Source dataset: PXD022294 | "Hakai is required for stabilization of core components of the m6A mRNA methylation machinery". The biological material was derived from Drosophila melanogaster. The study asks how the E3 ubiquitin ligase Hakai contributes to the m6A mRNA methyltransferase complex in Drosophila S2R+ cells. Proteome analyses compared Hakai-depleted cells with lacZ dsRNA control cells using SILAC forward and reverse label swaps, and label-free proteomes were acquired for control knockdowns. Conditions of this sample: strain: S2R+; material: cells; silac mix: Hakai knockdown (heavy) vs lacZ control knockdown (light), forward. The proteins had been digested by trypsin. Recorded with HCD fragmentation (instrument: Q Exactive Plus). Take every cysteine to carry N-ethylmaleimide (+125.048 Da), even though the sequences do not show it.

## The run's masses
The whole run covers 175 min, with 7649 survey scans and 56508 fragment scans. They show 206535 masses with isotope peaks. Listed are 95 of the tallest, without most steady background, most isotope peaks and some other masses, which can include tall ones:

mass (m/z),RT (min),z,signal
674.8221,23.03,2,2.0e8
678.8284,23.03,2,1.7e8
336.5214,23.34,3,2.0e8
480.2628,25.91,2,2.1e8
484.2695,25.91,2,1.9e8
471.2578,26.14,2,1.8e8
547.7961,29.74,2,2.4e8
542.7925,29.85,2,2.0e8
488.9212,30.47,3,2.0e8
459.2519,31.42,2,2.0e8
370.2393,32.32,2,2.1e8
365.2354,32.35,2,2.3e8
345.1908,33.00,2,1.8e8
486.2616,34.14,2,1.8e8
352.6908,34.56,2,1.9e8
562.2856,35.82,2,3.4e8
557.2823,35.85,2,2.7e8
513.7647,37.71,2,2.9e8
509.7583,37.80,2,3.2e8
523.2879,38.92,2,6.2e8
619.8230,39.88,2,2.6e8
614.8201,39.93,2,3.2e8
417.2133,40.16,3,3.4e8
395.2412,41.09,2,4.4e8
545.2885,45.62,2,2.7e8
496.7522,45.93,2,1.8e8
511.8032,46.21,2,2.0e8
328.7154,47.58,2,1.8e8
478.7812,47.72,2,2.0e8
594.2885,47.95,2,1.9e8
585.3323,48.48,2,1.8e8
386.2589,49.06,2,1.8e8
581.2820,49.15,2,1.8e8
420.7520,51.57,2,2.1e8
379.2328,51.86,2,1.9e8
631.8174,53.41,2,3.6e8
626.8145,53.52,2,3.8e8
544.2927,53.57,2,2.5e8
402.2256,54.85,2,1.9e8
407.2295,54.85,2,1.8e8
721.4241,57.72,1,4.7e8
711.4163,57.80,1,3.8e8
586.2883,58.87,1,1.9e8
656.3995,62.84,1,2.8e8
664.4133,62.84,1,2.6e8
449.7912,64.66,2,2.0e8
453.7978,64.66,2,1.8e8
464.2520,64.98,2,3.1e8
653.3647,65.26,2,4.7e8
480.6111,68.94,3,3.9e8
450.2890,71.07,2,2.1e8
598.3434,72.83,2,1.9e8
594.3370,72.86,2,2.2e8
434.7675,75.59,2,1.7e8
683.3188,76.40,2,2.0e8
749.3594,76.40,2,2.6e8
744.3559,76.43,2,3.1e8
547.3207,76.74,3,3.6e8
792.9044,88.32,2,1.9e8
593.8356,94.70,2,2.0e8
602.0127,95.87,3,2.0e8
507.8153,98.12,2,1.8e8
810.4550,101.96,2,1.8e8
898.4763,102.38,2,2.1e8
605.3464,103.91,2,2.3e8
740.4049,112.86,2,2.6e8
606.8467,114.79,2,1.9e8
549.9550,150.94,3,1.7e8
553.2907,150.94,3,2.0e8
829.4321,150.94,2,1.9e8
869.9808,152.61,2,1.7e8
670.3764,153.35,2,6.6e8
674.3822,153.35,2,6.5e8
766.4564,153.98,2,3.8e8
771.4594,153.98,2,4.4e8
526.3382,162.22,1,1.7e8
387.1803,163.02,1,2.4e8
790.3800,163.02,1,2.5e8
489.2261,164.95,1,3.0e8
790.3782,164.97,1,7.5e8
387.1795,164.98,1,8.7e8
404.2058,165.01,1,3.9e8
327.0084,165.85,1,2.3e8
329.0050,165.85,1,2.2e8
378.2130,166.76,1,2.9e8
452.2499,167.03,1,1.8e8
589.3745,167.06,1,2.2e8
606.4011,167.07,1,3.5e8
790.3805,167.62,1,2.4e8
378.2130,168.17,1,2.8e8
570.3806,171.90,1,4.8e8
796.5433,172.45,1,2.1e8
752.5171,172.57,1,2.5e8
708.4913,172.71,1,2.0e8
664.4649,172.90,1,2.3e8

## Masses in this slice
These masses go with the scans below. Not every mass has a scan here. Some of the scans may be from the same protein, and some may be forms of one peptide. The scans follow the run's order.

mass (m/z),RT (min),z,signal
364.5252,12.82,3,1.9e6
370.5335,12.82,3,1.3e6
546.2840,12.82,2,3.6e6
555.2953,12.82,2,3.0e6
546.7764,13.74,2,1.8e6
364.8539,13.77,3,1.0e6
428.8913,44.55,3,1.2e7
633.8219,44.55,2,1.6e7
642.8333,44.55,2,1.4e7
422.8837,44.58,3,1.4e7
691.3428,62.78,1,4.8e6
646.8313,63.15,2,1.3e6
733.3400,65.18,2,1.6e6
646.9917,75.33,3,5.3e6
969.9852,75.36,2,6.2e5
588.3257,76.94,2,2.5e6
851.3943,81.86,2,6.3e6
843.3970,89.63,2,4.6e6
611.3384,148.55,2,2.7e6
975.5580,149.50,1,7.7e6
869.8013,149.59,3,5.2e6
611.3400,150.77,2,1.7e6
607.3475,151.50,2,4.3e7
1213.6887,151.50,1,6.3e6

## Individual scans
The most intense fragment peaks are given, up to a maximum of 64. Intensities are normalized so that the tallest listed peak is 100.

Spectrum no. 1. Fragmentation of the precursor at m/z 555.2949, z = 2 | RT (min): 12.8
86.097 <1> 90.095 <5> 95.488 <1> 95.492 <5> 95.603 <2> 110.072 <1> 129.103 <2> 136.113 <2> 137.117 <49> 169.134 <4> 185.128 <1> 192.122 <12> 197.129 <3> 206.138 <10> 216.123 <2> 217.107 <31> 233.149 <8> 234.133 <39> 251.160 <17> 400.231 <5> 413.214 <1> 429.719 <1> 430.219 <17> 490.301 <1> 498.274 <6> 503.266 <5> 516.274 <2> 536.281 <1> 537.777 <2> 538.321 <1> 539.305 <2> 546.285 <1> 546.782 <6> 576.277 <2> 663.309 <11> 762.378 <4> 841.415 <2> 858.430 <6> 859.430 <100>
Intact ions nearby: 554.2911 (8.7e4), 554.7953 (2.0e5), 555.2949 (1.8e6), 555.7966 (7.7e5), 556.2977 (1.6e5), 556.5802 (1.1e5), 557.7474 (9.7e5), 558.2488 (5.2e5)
Peak annotations: y1 +R[+10.0083] 185.128, y4 +NGG 413.214, y5 +Y 576.277, y6 +S 663.309, y7 +V 762.378, y8 +P 859.430, y8++ 430.219, y9++ +K[+8.0142] 498.274, b2 +NK[+8.0142] 251.160, y8-H2O 841.415, b2-H2O 233.149, b2-NH3 234.133, parent-H2O++ 546.285, parent-NH3++ 546.782, int PV-CO 169.134, int PV 197.129
Likeliest peptide: NK[+8.0142]PVSYNGGR[+10.0083] (99%)

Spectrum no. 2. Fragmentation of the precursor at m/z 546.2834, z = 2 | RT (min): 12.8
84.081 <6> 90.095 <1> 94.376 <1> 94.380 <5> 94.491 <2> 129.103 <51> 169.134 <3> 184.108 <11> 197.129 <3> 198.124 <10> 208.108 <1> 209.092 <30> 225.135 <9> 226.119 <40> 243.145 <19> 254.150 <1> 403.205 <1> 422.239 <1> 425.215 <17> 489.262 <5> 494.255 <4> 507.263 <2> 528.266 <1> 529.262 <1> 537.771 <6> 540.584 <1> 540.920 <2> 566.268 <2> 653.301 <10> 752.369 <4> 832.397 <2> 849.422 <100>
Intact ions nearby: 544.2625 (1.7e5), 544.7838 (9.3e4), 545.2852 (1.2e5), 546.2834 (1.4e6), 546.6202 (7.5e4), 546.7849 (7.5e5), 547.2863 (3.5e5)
Peak annotations: y4 403.205, y5 +Y 566.268, y6 +S 653.301, y7 +V 752.369, y8 +P 849.422, y8++ 425.215, y9++ +K 489.262, b2 +NK 243.145, y8-NH3 832.397, b2-H2O 225.135, b2-NH3 226.119, b4-NH3 422.239, parent-NH3++ 537.771, int PV-CO 169.134, int PV 197.129, Imm-K-NH3 84.081
Likeliest peptide: NKPVSYNGGR (99%)

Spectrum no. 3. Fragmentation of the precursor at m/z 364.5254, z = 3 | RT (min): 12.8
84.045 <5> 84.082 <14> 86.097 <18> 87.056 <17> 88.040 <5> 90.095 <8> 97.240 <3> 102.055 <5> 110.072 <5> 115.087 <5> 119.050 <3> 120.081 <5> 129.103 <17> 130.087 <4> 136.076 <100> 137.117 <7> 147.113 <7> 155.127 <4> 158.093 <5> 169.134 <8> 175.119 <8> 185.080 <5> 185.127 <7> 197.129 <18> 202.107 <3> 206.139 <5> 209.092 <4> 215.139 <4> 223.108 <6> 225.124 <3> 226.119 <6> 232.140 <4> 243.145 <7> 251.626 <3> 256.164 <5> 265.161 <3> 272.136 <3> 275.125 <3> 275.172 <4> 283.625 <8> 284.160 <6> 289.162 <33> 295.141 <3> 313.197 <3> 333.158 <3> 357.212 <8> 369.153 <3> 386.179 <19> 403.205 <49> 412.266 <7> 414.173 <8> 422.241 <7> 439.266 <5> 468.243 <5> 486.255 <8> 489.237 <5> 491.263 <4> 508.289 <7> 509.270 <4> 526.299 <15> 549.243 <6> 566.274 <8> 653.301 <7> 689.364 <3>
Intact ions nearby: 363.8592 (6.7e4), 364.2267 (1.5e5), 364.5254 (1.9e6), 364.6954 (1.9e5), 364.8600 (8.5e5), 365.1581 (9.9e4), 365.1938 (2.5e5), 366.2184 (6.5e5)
The same neutral mass as scan 2, at another charge and at about the same time. The peaks in common include that scan's b2, y4, y5 and y6.
Peak annotations: y1 +R 175.119, y2 +G 232.140, y3 +G 289.162, y4 +N 403.205, y4++ 202.107, y5 +Y 566.274, y6 +S 653.301, b2 +NK 243.145, b4 +PV 439.266, b5 +S 526.299, b6 +Y 689.364, y1-NH3 158.093, y3-NH3 272.136, y4-NH3 386.179, y5-NH3 549.243, y5-NH3++ 275.125, b2-NH3 226.119, b4-NH3 422.241, b5-H2O 508.289, b5-NH3 509.270, a1 87.056, int PV-CO 169.134, int PV 197.129, int PVS 284.160, Imm-K-NH3 84.082, Imm-Y 136.076
Likeliest peptide: NKPVSYNGGR (98%)

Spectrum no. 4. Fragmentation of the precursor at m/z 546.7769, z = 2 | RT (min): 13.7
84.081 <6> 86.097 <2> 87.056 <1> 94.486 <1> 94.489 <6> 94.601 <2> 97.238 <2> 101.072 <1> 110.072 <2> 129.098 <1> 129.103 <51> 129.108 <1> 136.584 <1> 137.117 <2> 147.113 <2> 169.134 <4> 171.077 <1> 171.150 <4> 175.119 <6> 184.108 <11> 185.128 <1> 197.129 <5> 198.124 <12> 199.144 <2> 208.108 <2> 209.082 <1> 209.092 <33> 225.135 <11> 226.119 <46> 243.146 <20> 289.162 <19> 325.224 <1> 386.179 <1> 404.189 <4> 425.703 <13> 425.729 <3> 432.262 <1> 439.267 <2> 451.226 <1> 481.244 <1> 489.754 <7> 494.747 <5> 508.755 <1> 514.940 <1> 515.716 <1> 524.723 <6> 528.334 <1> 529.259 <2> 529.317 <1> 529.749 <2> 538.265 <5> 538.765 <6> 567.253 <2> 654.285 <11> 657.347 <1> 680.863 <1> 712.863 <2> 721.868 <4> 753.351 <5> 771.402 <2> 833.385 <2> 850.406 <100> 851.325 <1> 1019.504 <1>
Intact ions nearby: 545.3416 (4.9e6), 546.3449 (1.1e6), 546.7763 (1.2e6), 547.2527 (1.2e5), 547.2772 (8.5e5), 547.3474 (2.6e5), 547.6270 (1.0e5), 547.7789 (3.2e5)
Against scan 3, this peptide measures about 0.98 Da heavier. The peaks in common include that scan's b2, b4, y1 and y3. Shifted by that mass: that scan's y4 to 404.189, y5 to 567.253, y6 to 654.285.
Peak annotations: y1 +R 175.119, y3 +GG 289.162, y4 +N[+0.9840] 404.189, y5 +Y 567.253, y6 +S 654.285, y7 +V 753.351, y8 +P 850.406, y8++ 425.703, y9++ +K 489.754, b2 +NK 243.146, b4 +PV 439.267, y4-H2O 386.179, y8-NH3 833.385, y9-NH3++ 481.244, b2-H2O 225.135, b2-NH3 226.119, a1 87.056, parent-NH3++ 538.265, int PV-CO 169.134, int PV 197.129, int KPV 325.224, Imm-K-NH3 84.081, parent-NH3++ iso1 538.765
Likeliest peptide: NKPVSYN[+0.9840]GGR (99%)

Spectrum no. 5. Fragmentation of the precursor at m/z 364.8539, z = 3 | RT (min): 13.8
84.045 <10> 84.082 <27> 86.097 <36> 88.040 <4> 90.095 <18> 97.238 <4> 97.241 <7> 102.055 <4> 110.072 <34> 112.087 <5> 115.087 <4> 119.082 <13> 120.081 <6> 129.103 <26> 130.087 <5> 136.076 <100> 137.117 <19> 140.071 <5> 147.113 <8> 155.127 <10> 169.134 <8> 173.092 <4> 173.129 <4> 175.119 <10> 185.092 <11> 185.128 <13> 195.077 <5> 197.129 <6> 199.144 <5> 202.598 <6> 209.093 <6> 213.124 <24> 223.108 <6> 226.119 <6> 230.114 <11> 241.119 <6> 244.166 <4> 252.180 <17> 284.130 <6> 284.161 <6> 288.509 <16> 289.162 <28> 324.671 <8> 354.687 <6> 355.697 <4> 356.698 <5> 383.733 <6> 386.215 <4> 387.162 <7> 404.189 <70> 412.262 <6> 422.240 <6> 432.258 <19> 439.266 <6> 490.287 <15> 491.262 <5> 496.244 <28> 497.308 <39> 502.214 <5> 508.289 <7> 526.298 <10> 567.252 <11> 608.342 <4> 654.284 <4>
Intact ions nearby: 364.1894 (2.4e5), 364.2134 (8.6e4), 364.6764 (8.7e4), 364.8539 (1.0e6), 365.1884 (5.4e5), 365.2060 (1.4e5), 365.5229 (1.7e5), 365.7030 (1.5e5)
The same neutral mass as scan 4, at another charge and at about the same time. The peaks in common include scan 4's b4, y1, y3, y4, y5 and y6.
Peak annotations: y1 +R 175.119, y3 +GG 289.162, y4 +N[+0.9840] 404.189, y4++ 202.598, y5 +Y 567.252, y5++ 284.130, y6 +S 654.284, b4 439.266, b5 +S 526.298, y4-NH3 387.162, b2-NH3 226.119, b4-NH3 422.240, b5-H2O 508.289, int PVS 284.161, Imm-K-NH3 84.082, Imm-R-NH3 112.087, Imm-Y 136.076
Likeliest peptide: NKPVSYN[+0.9840]GGR (99%)

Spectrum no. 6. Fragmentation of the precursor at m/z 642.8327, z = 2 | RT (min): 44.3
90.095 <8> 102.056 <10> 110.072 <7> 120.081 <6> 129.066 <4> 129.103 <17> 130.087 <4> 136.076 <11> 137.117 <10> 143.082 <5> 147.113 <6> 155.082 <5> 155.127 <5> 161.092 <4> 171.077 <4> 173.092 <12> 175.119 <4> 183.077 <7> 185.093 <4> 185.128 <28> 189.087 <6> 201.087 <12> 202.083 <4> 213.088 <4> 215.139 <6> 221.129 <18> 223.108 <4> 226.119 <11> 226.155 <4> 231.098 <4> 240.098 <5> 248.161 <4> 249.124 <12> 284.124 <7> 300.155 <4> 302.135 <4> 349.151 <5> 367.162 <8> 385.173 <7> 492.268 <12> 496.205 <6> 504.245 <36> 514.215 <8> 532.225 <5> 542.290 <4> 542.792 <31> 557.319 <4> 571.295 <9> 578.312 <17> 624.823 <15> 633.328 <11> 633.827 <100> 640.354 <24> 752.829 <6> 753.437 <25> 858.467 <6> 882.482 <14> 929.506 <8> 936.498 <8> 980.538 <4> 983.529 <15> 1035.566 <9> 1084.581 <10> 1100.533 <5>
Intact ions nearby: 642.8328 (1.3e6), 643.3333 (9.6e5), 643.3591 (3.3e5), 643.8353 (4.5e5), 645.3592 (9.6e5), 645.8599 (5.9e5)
Peak annotations: y1 +R[+10.0083] 185.128, y2 +D 300.155, y4 +GF 504.245, y5 +K[+8.0142] 640.354, y6 +L 753.437, y7 +E 882.482, y8 +T 983.529, y8++ 492.268, y9 +T 1084.581, y9++ 542.792, y10++ +A 578.312, b2 +EA 201.087, b3 +T 302.135, b5 +TE 532.225, b10 1100.533, b2-H2O 183.077, b3-H2O 284.124, b4-H2O 385.173, b5-H2O 514.215, a1 102.056, a2 173.092, parent-H2O++ 633.827, int TE-H2O 213.088, int TE 231.098, Imm-F 120.081
Likeliest peptide: EATTELK[+8.0142]GFDR[+10.0083] (99%)

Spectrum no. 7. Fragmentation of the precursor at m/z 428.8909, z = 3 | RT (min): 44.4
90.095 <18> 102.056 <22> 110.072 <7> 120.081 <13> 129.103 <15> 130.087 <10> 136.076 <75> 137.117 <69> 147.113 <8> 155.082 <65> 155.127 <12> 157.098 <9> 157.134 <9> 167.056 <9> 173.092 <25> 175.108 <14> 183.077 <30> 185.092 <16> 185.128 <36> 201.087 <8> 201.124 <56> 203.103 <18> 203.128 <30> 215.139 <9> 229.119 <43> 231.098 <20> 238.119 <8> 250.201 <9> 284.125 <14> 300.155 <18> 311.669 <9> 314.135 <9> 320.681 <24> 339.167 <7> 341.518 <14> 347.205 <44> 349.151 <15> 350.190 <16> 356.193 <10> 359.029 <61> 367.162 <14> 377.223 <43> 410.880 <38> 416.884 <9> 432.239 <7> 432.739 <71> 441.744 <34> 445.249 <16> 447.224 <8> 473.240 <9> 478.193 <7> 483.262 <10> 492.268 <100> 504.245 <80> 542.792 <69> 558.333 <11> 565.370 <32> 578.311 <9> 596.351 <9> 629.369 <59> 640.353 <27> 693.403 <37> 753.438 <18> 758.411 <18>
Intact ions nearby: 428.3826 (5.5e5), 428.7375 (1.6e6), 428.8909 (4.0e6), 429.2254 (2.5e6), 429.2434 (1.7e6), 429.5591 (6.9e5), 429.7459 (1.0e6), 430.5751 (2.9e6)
The same neutral mass as scan 6, at another charge and at about the same time. The peaks in common include that scan's y1, y2, y4, y5, y6, y8++, y9++ and y10++.
Peak annotations: y1 +R[+10.0083] 185.128, y2 +D 300.155, y3 +F 447.224, y4 +G 504.245, y5 +K[+8.0142] 640.353, y5++ 320.681, y6 +L 753.438, y6++ 377.223, y7++ +E 441.744, y8++ +T 492.268, y9++ +T 542.792, y10++ +A 578.311, b2 +EA 201.087, y7-H2O++ 432.739, y8-H2O++ 483.262, b2-H2O 183.077, b3-H2O 284.125, a1 102.056, a2 173.092, int TT-CO 175.108, int TT-H2O 185.092, int TT 203.103, int TE 231.098, int LK[+8.0142] 250.201, Imm-F 120.081
Likeliest peptide: EATTELK[+8.0142]GFDR[+10.0083] (99%)

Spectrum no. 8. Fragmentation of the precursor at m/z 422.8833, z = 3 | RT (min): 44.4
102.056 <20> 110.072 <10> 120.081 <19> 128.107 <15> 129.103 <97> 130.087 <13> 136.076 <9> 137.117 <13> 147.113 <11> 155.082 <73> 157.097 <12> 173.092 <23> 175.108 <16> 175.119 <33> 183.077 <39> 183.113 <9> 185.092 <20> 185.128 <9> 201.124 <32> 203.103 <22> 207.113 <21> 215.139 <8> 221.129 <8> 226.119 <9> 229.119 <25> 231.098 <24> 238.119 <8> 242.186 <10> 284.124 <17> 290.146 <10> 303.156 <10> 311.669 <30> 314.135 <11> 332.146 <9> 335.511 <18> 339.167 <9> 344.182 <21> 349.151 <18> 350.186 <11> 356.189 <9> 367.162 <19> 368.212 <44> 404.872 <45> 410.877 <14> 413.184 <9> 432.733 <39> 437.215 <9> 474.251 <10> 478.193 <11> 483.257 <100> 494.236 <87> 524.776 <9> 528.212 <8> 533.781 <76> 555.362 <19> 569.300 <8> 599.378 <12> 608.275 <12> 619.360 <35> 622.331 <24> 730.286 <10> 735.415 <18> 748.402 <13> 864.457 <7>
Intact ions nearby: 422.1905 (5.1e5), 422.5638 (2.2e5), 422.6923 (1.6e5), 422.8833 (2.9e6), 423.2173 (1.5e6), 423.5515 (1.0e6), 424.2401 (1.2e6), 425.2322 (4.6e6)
Relative to scan 6, this peptide measures about 18.02 Da lighter. Moved by the same mass, divided by the ion's charge: that scan's y5 to 622.331, y6 to 735.415, y7 to 864.457, y8++ to 483.257, y9++ to 533.781.
Peak annotations: y1 +R 175.119, y2 +D 290.146, y3 +F 437.215, y4 +G 494.236, y5 +K 622.331, y5++ 311.669, y6 +L 735.415, y6++ 368.212, y7 +E 864.457, y7++ 432.733, y8++ +T 483.257, y9++ +T 533.781, y9+++ 356.189, y10++ +A 569.300, y5-NH3++ 303.156, y8-H2O++ 474.251, y9-H2O++ 524.776, b2-H2O 183.077, b3-H2O 284.124, a1 102.056, a2 173.092, int TT-CO 175.108, int TT-H2O 185.092, int TT 203.103, int TE 231.098, int LK 242.186, int TTE-H2O 314.135, int TTE 332.146, int TEL 344.182, Imm-F 120.081
Likeliest peptide: EATTELKGFDR (99%)

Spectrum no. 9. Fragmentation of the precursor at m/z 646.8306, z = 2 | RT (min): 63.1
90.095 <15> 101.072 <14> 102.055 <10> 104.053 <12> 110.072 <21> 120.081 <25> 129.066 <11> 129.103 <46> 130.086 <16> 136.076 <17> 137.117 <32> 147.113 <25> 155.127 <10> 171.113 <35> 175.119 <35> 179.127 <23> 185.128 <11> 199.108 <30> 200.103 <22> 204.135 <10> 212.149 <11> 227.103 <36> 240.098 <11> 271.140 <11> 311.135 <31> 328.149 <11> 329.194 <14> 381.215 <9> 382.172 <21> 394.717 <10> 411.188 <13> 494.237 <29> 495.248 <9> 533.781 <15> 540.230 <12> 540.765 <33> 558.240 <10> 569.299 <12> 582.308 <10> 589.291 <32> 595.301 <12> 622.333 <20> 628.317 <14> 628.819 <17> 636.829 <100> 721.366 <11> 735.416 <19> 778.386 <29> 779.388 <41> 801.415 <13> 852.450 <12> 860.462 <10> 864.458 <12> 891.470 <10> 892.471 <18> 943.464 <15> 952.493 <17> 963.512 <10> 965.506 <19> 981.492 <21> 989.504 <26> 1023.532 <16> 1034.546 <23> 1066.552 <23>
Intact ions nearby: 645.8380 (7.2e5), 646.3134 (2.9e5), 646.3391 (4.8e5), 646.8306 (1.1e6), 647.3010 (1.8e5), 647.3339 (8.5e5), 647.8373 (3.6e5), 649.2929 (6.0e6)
Relative to scan 8, the neutral mass is about 26.02 Da heavier. Recurring here: scan 8's y1, y4, y5, y6, y7, y9++ and y10++.
Peak annotations: y1 +R 175.119, y4 +GFD 494.237, y5 +K 622.333, y6 +L 735.416, y7 +E 864.458, y8 +T 965.506, y9 +T 1066.552, y9++ 533.781, y10++ +A 569.299, b2 +[+26.0157]-EA 227.103, b3 +T 328.149, b5 +TE 558.240, b4-H2O 411.188, b5-H2O 540.230, a2 199.108, Imm-E 102.055, Imm-F 120.081
Likeliest peptide: [+26.0157]-EATTELKGFDR (85%)

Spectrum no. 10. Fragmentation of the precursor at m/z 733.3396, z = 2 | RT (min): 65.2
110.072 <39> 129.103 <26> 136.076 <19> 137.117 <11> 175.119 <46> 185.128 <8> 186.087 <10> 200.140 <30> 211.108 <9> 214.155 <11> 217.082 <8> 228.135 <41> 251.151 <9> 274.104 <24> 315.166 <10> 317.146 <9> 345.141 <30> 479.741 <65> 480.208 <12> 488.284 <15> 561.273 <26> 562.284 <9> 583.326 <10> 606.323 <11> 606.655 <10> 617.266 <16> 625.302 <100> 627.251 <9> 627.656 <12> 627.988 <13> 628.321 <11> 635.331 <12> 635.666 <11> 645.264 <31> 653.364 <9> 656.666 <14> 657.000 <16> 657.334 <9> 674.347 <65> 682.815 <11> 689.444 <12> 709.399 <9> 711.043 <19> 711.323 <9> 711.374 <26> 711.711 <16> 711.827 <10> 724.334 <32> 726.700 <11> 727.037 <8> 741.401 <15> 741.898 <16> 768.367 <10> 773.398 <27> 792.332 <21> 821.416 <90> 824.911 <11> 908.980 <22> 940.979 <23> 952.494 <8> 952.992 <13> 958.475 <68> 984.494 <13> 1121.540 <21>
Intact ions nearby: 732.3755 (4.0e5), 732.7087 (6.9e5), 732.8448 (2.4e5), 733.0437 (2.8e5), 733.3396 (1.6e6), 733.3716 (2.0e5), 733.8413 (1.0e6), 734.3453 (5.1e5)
Peak annotations: no ion series assigned
Likeliest peptide: none found

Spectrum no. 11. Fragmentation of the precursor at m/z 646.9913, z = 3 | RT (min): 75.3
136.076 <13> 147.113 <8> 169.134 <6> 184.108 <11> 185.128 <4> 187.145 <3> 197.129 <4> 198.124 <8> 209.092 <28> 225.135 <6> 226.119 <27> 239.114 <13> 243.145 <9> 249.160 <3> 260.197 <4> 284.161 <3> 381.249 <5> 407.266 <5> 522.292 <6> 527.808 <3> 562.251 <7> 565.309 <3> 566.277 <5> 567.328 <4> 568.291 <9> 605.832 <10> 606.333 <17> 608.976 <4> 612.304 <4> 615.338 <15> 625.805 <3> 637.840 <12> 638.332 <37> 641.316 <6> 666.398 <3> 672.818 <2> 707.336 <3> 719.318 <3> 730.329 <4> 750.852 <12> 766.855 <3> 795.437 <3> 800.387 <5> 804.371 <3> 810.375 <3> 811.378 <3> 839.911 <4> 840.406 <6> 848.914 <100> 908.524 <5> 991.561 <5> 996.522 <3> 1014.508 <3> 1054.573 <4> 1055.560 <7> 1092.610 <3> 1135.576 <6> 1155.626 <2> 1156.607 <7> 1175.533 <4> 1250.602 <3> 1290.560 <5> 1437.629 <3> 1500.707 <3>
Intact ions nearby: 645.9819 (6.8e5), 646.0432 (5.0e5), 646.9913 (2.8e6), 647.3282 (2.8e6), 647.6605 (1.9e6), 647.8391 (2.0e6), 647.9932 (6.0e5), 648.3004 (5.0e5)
Compared with scan 5, the neutral mass is about 846.41 Da heavier. Moved by the same mass, divided by the ion's charge: scan 5's y3 to 1135.576 (y10 here), y4 to 1250.602 (y11 here), y4++ to 625.805 (y11++ here), y5++ to 707.336 (y12++ here), y6 to 1500.707 (y13 here).
Peak annotations: y1 +K 147.113, y2 +L 260.197, y3 +F 407.266, y4 +D 522.292, y10 1135.576, y10++ 568.291, y11 +N[+0.9840] 1250.602, y11++ 625.805, y12++ +Y 707.336, y13 +S 1500.707, y13++ 750.852, y14++ +V 800.387, y15++ +P 848.914, y15+++ 566.277, y16+++ +K 608.976, b2 +NK 243.145, b14++ 766.855, y15-H2O++ 839.911, y15-NH3++ 840.406, b2-H2O 225.135, b2-NH3 226.119, parent-NH3+++ 641.316, int PV-CO 169.134, int PV 197.129, int PVS 284.161, int PVSYN[+0.9840] 562.251, Imm-Y 136.076
Likeliest peptide: NKPVSYN[+0.9840]GGREVDDFLK (99%)

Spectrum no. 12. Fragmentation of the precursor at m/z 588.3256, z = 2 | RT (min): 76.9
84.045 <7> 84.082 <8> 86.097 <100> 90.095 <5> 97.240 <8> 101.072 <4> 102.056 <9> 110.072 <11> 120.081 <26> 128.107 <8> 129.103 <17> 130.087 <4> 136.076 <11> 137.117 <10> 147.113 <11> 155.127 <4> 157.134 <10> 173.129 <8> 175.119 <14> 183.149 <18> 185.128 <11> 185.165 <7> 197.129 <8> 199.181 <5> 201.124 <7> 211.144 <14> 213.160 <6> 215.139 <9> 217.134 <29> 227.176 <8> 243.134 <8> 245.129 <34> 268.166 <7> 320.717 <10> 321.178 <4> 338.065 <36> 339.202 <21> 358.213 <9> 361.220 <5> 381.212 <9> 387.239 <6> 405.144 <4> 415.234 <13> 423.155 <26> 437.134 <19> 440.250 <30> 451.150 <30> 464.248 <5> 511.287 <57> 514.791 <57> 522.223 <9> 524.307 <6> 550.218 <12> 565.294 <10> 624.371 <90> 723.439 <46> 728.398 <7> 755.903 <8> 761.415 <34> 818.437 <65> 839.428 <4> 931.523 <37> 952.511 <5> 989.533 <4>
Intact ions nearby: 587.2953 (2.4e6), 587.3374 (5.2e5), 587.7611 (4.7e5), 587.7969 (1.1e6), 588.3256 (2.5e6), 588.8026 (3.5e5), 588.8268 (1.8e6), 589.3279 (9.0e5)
Peak annotations: no ion series assigned
Likeliest peptide: none found

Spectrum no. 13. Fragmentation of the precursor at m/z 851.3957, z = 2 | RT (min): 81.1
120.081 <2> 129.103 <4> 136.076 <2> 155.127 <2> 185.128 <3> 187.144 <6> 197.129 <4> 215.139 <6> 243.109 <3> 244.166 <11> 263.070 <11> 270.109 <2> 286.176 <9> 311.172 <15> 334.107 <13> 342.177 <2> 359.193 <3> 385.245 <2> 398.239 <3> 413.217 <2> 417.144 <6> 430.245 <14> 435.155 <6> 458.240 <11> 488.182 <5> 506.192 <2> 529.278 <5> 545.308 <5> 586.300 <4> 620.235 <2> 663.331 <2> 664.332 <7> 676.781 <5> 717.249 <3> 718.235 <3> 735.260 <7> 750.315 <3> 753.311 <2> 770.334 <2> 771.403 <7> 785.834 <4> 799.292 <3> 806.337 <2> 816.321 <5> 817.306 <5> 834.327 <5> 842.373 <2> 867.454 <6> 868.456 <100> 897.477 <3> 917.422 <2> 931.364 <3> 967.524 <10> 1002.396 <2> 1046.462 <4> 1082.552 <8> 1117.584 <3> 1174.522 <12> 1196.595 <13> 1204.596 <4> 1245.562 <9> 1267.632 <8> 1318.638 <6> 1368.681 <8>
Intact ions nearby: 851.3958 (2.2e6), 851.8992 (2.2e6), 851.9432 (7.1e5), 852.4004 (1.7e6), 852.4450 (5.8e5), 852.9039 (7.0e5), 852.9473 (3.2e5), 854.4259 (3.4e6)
Peak annotations: y1 +R[+10.0083] 185.128, y3 +NV 398.239, y4 +F 545.308, y6 +PE 771.403, y7 +P 868.456, y8 +V 967.524, y9 +D 1082.552, y10 +N 1196.595, y11 +A 1267.632, y12 +T 1368.681, b2 +M[+15.9949]D 263.070, b3 +A 334.107, b4 +T 435.155, b5 +A 506.192, b6 +N 620.235, b7 +D 735.260, b8 +V 834.327, b3-CH4SO 270.109, b4-H2O 417.144, b5-H2O 488.182, b7-H2O 717.249, b7-NH3 718.235, b8-CH4SO 770.334, b8-H2O 816.321, b8-NH3 817.306, a8 806.337, int VP 197.129, Imm-F 120.081
Likeliest peptide: M[+15.9949]DATANDVPPEFNVR[+10.0083] (99%)

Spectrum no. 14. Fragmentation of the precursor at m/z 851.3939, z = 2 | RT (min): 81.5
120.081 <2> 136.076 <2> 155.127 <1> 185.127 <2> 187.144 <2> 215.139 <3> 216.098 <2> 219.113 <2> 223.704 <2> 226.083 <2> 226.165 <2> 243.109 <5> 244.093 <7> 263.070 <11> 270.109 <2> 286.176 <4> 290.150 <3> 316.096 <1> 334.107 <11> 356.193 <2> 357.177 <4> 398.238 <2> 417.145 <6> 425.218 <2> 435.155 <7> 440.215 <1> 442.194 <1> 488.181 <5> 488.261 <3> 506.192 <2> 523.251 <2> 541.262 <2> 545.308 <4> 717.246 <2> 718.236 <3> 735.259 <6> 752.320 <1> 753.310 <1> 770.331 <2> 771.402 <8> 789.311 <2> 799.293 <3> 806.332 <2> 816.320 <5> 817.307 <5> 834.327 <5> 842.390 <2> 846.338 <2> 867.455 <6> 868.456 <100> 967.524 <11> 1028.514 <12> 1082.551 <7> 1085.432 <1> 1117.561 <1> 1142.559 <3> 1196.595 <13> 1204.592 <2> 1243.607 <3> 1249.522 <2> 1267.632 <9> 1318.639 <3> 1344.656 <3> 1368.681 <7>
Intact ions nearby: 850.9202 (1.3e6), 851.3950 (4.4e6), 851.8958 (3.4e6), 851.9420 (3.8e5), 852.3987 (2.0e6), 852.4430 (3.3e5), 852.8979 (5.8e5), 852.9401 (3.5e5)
The same precursor as scan 13 and at about the same time. Shared peaks include that scan's y4, y6, y7, y8, y9, y10, y11 and y12.
Peak annotations: y1 +R[+10.0083] 185.127, y3 +NV 398.238, y4 +F 545.308, y6 +PE 771.402, y7 +P 868.456, y8 +V 967.524, y9 +D 1082.551, y10 +N 1196.595, y11 +A 1267.632, y12 +T 1368.681, b2 +M[+15.9949]D 263.070, b3 +A 334.107, b4 +T 435.155, b5 +A 506.192, b7 +ND 735.259, b8 +V 834.327, b3-CH4SO 270.109, b3-H2O 316.096, b4-H2O 417.145, b5-CH4SO 442.194, b5-H2O 488.181, b7-H2O 717.246, b7-NH3 718.236, b8-CH4SO 770.331, b8-H2O 816.320, b8-NH3 817.307, a8 806.332, parent-H2O++ 842.390, Imm-F 120.081
Likeliest peptide: M[+15.9949]DATANDVPPEFNVR[+10.0083] (99%)

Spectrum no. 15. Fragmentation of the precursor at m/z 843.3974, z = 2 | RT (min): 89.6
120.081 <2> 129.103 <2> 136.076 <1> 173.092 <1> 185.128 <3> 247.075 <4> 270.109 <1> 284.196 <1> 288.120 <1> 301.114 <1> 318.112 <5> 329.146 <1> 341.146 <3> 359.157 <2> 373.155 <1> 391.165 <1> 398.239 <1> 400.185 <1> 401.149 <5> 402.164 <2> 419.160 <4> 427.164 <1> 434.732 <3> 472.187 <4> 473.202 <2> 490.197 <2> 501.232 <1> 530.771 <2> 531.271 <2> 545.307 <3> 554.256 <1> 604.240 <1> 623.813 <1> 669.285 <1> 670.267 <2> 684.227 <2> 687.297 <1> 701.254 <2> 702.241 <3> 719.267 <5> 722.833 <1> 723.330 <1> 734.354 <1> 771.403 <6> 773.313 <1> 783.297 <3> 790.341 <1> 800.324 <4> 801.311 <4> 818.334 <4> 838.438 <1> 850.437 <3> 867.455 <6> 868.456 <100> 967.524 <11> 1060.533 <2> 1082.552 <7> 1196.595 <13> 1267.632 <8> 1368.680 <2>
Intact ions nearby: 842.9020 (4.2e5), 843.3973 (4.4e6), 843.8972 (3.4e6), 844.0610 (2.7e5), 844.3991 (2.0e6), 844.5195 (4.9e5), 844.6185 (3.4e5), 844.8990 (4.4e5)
Relative to scan 14, this peptide measures about 15.99 Da lighter. Shared peaks include scan 14's y4, y6, y7, y8, y9, y10, y11 and y12. Shifted by that mass: scan 14's b2 to 247.075, b3 to 318.112, b4 to 419.160, b5 to 490.197, b7 to 719.267.
Peak annotations: y1 +R[+10.0083] 185.128, y2 +V 284.196, y3 +N 398.239, y4 +F 545.307, y6 +PE 771.403, y7 +P 868.456, y7++ 434.732, y8 +V 967.524, y9 +D 1082.552, y10 +N 1196.595, y11 +A 1267.632, y12 +T 1368.680, b2 +MD 247.075, b3 +A 318.112, b4 +T 419.160, b5 +A 490.197, b6 +N 604.240, b7 +D 719.267, b8 +V 818.334, y7-H2O 850.437, b4-H2O 401.149, b5-H2O 472.187, b7-H2O 701.254, b7-NH3 702.241, b8-H2O 800.324, b8-NH3 801.311, a4 391.165, a8 790.341, int AT 173.092, int DAT-H2O 270.109, int DAT 288.120, int AND 301.114, int NDV 329.146, int DATA 359.157, int ANDV 400.185, int TAND 402.164, Imm-F 120.081
Likeliest peptide: MDATANDVPPEFNVR[+10.0083] (99%)

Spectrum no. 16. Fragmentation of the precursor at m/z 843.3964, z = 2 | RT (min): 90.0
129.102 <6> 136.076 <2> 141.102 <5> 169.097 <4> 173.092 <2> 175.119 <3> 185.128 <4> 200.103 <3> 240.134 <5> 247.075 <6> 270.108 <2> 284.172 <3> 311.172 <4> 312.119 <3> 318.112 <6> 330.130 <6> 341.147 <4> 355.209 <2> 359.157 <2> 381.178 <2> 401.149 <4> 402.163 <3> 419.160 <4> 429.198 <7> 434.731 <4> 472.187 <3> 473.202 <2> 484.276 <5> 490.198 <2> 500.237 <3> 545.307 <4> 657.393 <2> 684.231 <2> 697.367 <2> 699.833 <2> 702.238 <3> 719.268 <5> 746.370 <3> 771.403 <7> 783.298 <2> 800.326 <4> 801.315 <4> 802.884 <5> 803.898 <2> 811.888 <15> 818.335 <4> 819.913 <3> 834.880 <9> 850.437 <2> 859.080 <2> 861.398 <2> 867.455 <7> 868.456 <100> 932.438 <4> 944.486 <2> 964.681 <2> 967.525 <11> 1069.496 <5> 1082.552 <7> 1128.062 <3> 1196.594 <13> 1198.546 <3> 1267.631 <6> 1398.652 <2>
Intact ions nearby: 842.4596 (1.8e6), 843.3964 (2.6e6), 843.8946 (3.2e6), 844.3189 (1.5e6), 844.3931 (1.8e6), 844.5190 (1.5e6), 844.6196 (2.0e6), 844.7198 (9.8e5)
The same precursor as scan 15 and at about the same time. Recurring here: scan 15's y4, y6, y7, y7++, y8, y9, y10 and y11.
Peak annotations: y1 +R[+10.0083] 185.128, y4 +FNV 545.307, y6 +PE 771.403, y7 +P 868.456, y7++ 434.731, y8 +V 967.525, y9 +D 1082.552, y10 +N 1196.594, y11 +A 1267.631, b2 +MD 247.075, b3 +A 318.112, b4 +T 419.160, b5 +A 490.198, b7 +ND 719.268, b8 +V 818.335, y7-H2O 850.437, b4-H2O 401.149, b5-H2O 472.187, b7-NH3 702.238, b8-H2O 800.326, b8-NH3 801.315, parent-NH3++ 834.880, int AT 173.092, int DATA 359.157, int TAND 402.163
Likeliest peptide: MDATANDVPPEFNVR[+10.0083] (99%)

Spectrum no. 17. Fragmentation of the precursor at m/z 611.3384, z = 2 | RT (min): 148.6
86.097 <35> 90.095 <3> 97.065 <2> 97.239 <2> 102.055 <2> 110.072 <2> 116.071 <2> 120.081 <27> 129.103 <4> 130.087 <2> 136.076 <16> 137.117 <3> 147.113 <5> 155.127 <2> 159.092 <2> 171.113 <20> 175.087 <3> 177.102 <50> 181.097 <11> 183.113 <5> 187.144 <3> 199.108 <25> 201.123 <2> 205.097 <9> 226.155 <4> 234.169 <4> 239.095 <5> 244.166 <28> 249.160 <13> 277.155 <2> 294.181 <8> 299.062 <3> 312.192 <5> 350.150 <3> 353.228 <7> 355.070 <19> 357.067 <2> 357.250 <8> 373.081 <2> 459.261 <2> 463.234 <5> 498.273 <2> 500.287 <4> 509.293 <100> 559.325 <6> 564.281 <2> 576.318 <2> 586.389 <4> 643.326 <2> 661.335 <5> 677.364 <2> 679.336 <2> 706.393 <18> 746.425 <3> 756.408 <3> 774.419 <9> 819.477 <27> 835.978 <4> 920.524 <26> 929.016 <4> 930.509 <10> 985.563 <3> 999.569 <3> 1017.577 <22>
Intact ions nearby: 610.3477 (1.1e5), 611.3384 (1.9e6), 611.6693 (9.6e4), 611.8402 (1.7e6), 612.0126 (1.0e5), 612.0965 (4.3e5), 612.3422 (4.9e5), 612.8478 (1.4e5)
Peak annotations: y1 +K 147.113, y2 +P 244.166, y3 +L 357.250, y4 +W[+15.9949] 559.325, y5 +F 706.393, y6 +L 819.477, y7 +T 920.524, y8 +P 1017.577, y8++ 509.293, b2 +GF 205.097, y1-H2O 129.103, y1-NH3 130.087, y2-H2O 226.155, y8-H2O 999.569, y8-H2O++ 500.287, b5-H2O 498.273, a2 177.102, int PT-CO 171.113, int PT-H2O 181.097, int PT 199.108, int PTL-H2O 294.181, int PTL 312.192, int FW[+15.9949] 350.150, int FPTL 459.261, int LFW[+15.9949] 463.234, int TLFW[+15.9949] 564.281, int LFW[+15.9949]L 576.318, int PTLFW[+15.9949] 661.335, int PTLFW[+15.9949]L 774.419, Imm-L/I 86.097, Imm-F 120.081, Imm-W 159.092
Likeliest peptide: GFPTLFW[+15.9949]LPK (75%)

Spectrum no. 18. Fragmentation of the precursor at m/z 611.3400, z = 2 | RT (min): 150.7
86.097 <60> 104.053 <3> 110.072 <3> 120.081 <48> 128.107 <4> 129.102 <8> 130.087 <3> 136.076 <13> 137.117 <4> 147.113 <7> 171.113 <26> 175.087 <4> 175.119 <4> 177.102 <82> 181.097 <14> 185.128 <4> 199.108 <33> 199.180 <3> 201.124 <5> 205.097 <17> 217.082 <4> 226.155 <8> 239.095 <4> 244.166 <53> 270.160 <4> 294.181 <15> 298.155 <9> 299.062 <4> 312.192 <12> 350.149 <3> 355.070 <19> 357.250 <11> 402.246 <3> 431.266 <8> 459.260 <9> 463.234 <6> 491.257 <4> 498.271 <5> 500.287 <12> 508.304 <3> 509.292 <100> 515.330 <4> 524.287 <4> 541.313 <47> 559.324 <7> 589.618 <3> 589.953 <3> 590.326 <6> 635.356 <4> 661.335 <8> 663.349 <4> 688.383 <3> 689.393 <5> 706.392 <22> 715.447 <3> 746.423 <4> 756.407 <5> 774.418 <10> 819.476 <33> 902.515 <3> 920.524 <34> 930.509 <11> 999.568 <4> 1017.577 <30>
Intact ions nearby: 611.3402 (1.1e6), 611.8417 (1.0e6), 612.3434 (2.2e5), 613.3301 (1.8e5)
Peak annotations: y1 +K 147.113, y2 +P 244.166, y3 +L 357.250, y4 +W[+15.9949] 559.324, y5 +F 706.392, y6 +L 819.476, y7 +T 920.524, y8 +P 1017.577, y8++ 509.292, b2 +GF 205.097, b6 663.349, y1-H2O 129.102, y1-NH3 130.087, y2-H2O 226.155, y4-H2O 541.313, y7-H2O 902.515, y8-H2O 999.568, y8-H2O++ 500.287, b5-H2O 498.271, a2 177.102, a6 635.356, int PT-CO 171.113, int PT-H2O 181.097, int PT 199.108, int PTL-H2O 294.181, int PTL 312.192, int FW[+15.9949] 350.149, int FPTL 459.260, int LFW[+15.9949] 463.234, int PTLFW[+15.9949] 661.335, int PTLFW[+15.9949]L 774.418, Imm-L/I 86.097, Imm-F 120.081
Likeliest peptide: GFPTLFW[+15.9949]LPK (90%)

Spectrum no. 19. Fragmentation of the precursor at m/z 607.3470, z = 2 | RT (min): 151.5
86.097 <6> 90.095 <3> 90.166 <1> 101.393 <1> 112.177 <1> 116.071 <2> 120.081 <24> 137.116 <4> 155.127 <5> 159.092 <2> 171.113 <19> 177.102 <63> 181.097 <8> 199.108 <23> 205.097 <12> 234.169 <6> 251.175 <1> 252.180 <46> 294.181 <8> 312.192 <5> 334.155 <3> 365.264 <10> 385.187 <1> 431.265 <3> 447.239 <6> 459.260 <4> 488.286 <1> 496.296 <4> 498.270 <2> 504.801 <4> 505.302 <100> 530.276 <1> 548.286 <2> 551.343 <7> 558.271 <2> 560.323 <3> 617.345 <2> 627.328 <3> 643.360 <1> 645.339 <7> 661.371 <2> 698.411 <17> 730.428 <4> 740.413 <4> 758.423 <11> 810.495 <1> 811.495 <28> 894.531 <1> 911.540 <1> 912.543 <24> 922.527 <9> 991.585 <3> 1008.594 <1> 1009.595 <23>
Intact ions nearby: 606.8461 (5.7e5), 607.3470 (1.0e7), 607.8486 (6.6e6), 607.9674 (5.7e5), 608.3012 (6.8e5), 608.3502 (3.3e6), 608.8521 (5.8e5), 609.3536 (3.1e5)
Against scan 18, the neutral mass is about 7.99 Da lighter. Recurring here: scan 18's b2. Moved by the same mass: scan 18's y4 to 551.343, y5 to 698.411, y6 to 811.495, y7 to 912.543, y8 to 1009.595.
Peak annotations: y1 +K[+8.0142] 155.127, y2 +P 252.180, y3 +L 365.264, y4 +W 551.343, y5 +F 698.411, y6 +L 811.495, y7 +T 912.543, y8 +P 1009.595, y8++ 505.302, b2 +GF 205.097, y1-H2O 137.116, y2-H2O 234.169, y7-H2O 894.531, y8-H2O 991.585, y8-H2O++ 496.296, b4-H2O 385.187, b5-H2O 498.270, b6-H2O 645.339, a2 177.102, int PT-CO 171.113, int PT-H2O 181.097, int PT 199.108, int PTL-H2O 294.181, int PTL 312.192, int FW 334.155, int LFW 447.239, int FPTL 459.260, int TLFW 548.286, int LFWL 560.323, int PTLFWL 758.423, Imm-L/I 86.097, Imm-F 120.081, Imm-W 159.092
Likeliest peptide: GFPTLFWLPK[+8.0142] (99%)

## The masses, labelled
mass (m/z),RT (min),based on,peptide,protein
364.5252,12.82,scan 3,NKPVSYNGGR,ERp60
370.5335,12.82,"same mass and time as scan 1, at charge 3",NK[+8.0142]PVSYNGGR[+10.0083],ERp60
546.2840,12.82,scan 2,NKPVSYNGGR,ERp60
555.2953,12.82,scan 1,NK[+8.0142]PVSYNGGR[+10.0083],ERp60
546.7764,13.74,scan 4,NKPVSYN[+0.9840]GGR,ERp60
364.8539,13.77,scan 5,NKPVSYN[+0.9840]GGR,ERp60
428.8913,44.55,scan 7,EATTELK[+8.0142]GFDR[+10.0083],ERp60
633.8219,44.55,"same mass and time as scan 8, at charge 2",EATTELKGFDR,ERp60
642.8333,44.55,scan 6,EATTELK[+8.0142]GFDR[+10.0083],ERp60
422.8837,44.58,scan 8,EATTELKGFDR,ERp60
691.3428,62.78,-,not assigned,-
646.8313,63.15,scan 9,[+26.0157]-EATTELKGFDR,ERp60
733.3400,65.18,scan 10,not assigned,-
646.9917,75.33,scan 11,NKPVSYN[+0.9840]GGREVDDFLK,ERp60
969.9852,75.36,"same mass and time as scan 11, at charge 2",NKPVSYN[+0.9840]GGREVDDFLK,ERp60
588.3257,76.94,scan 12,not assigned,-
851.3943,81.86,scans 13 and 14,M[+15.9949]DATANDVPPEFNVR[+10.0083],ERp60
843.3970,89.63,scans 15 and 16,MDATANDVPPEFNVR[+10.0083],ERp60
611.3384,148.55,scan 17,GFPTLFW[+15.9949]LPK (uncertain),"ERp60, if the peptide is right"
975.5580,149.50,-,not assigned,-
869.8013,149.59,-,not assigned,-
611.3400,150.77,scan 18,GFPTLFW[+15.9949]LPK,ERp60
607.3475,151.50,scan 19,GFPTLFWLPK[+8.0142],ERp60
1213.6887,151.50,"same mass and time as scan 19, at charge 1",GFPTLFWLPK[+8.0142],ERp60

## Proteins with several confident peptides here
- Scans 1, 2, 3, 4, 5, 6, 7, 8, 9, 11, 13, 14, 15, 16, 18 and 19: 5 peptides of Protein disulfide-isomerase (ERp60, Q3YMU0). These scans cover residues 421-445, 449-465 and 470-480 of its 489 residues. Scan 17 may belong here too.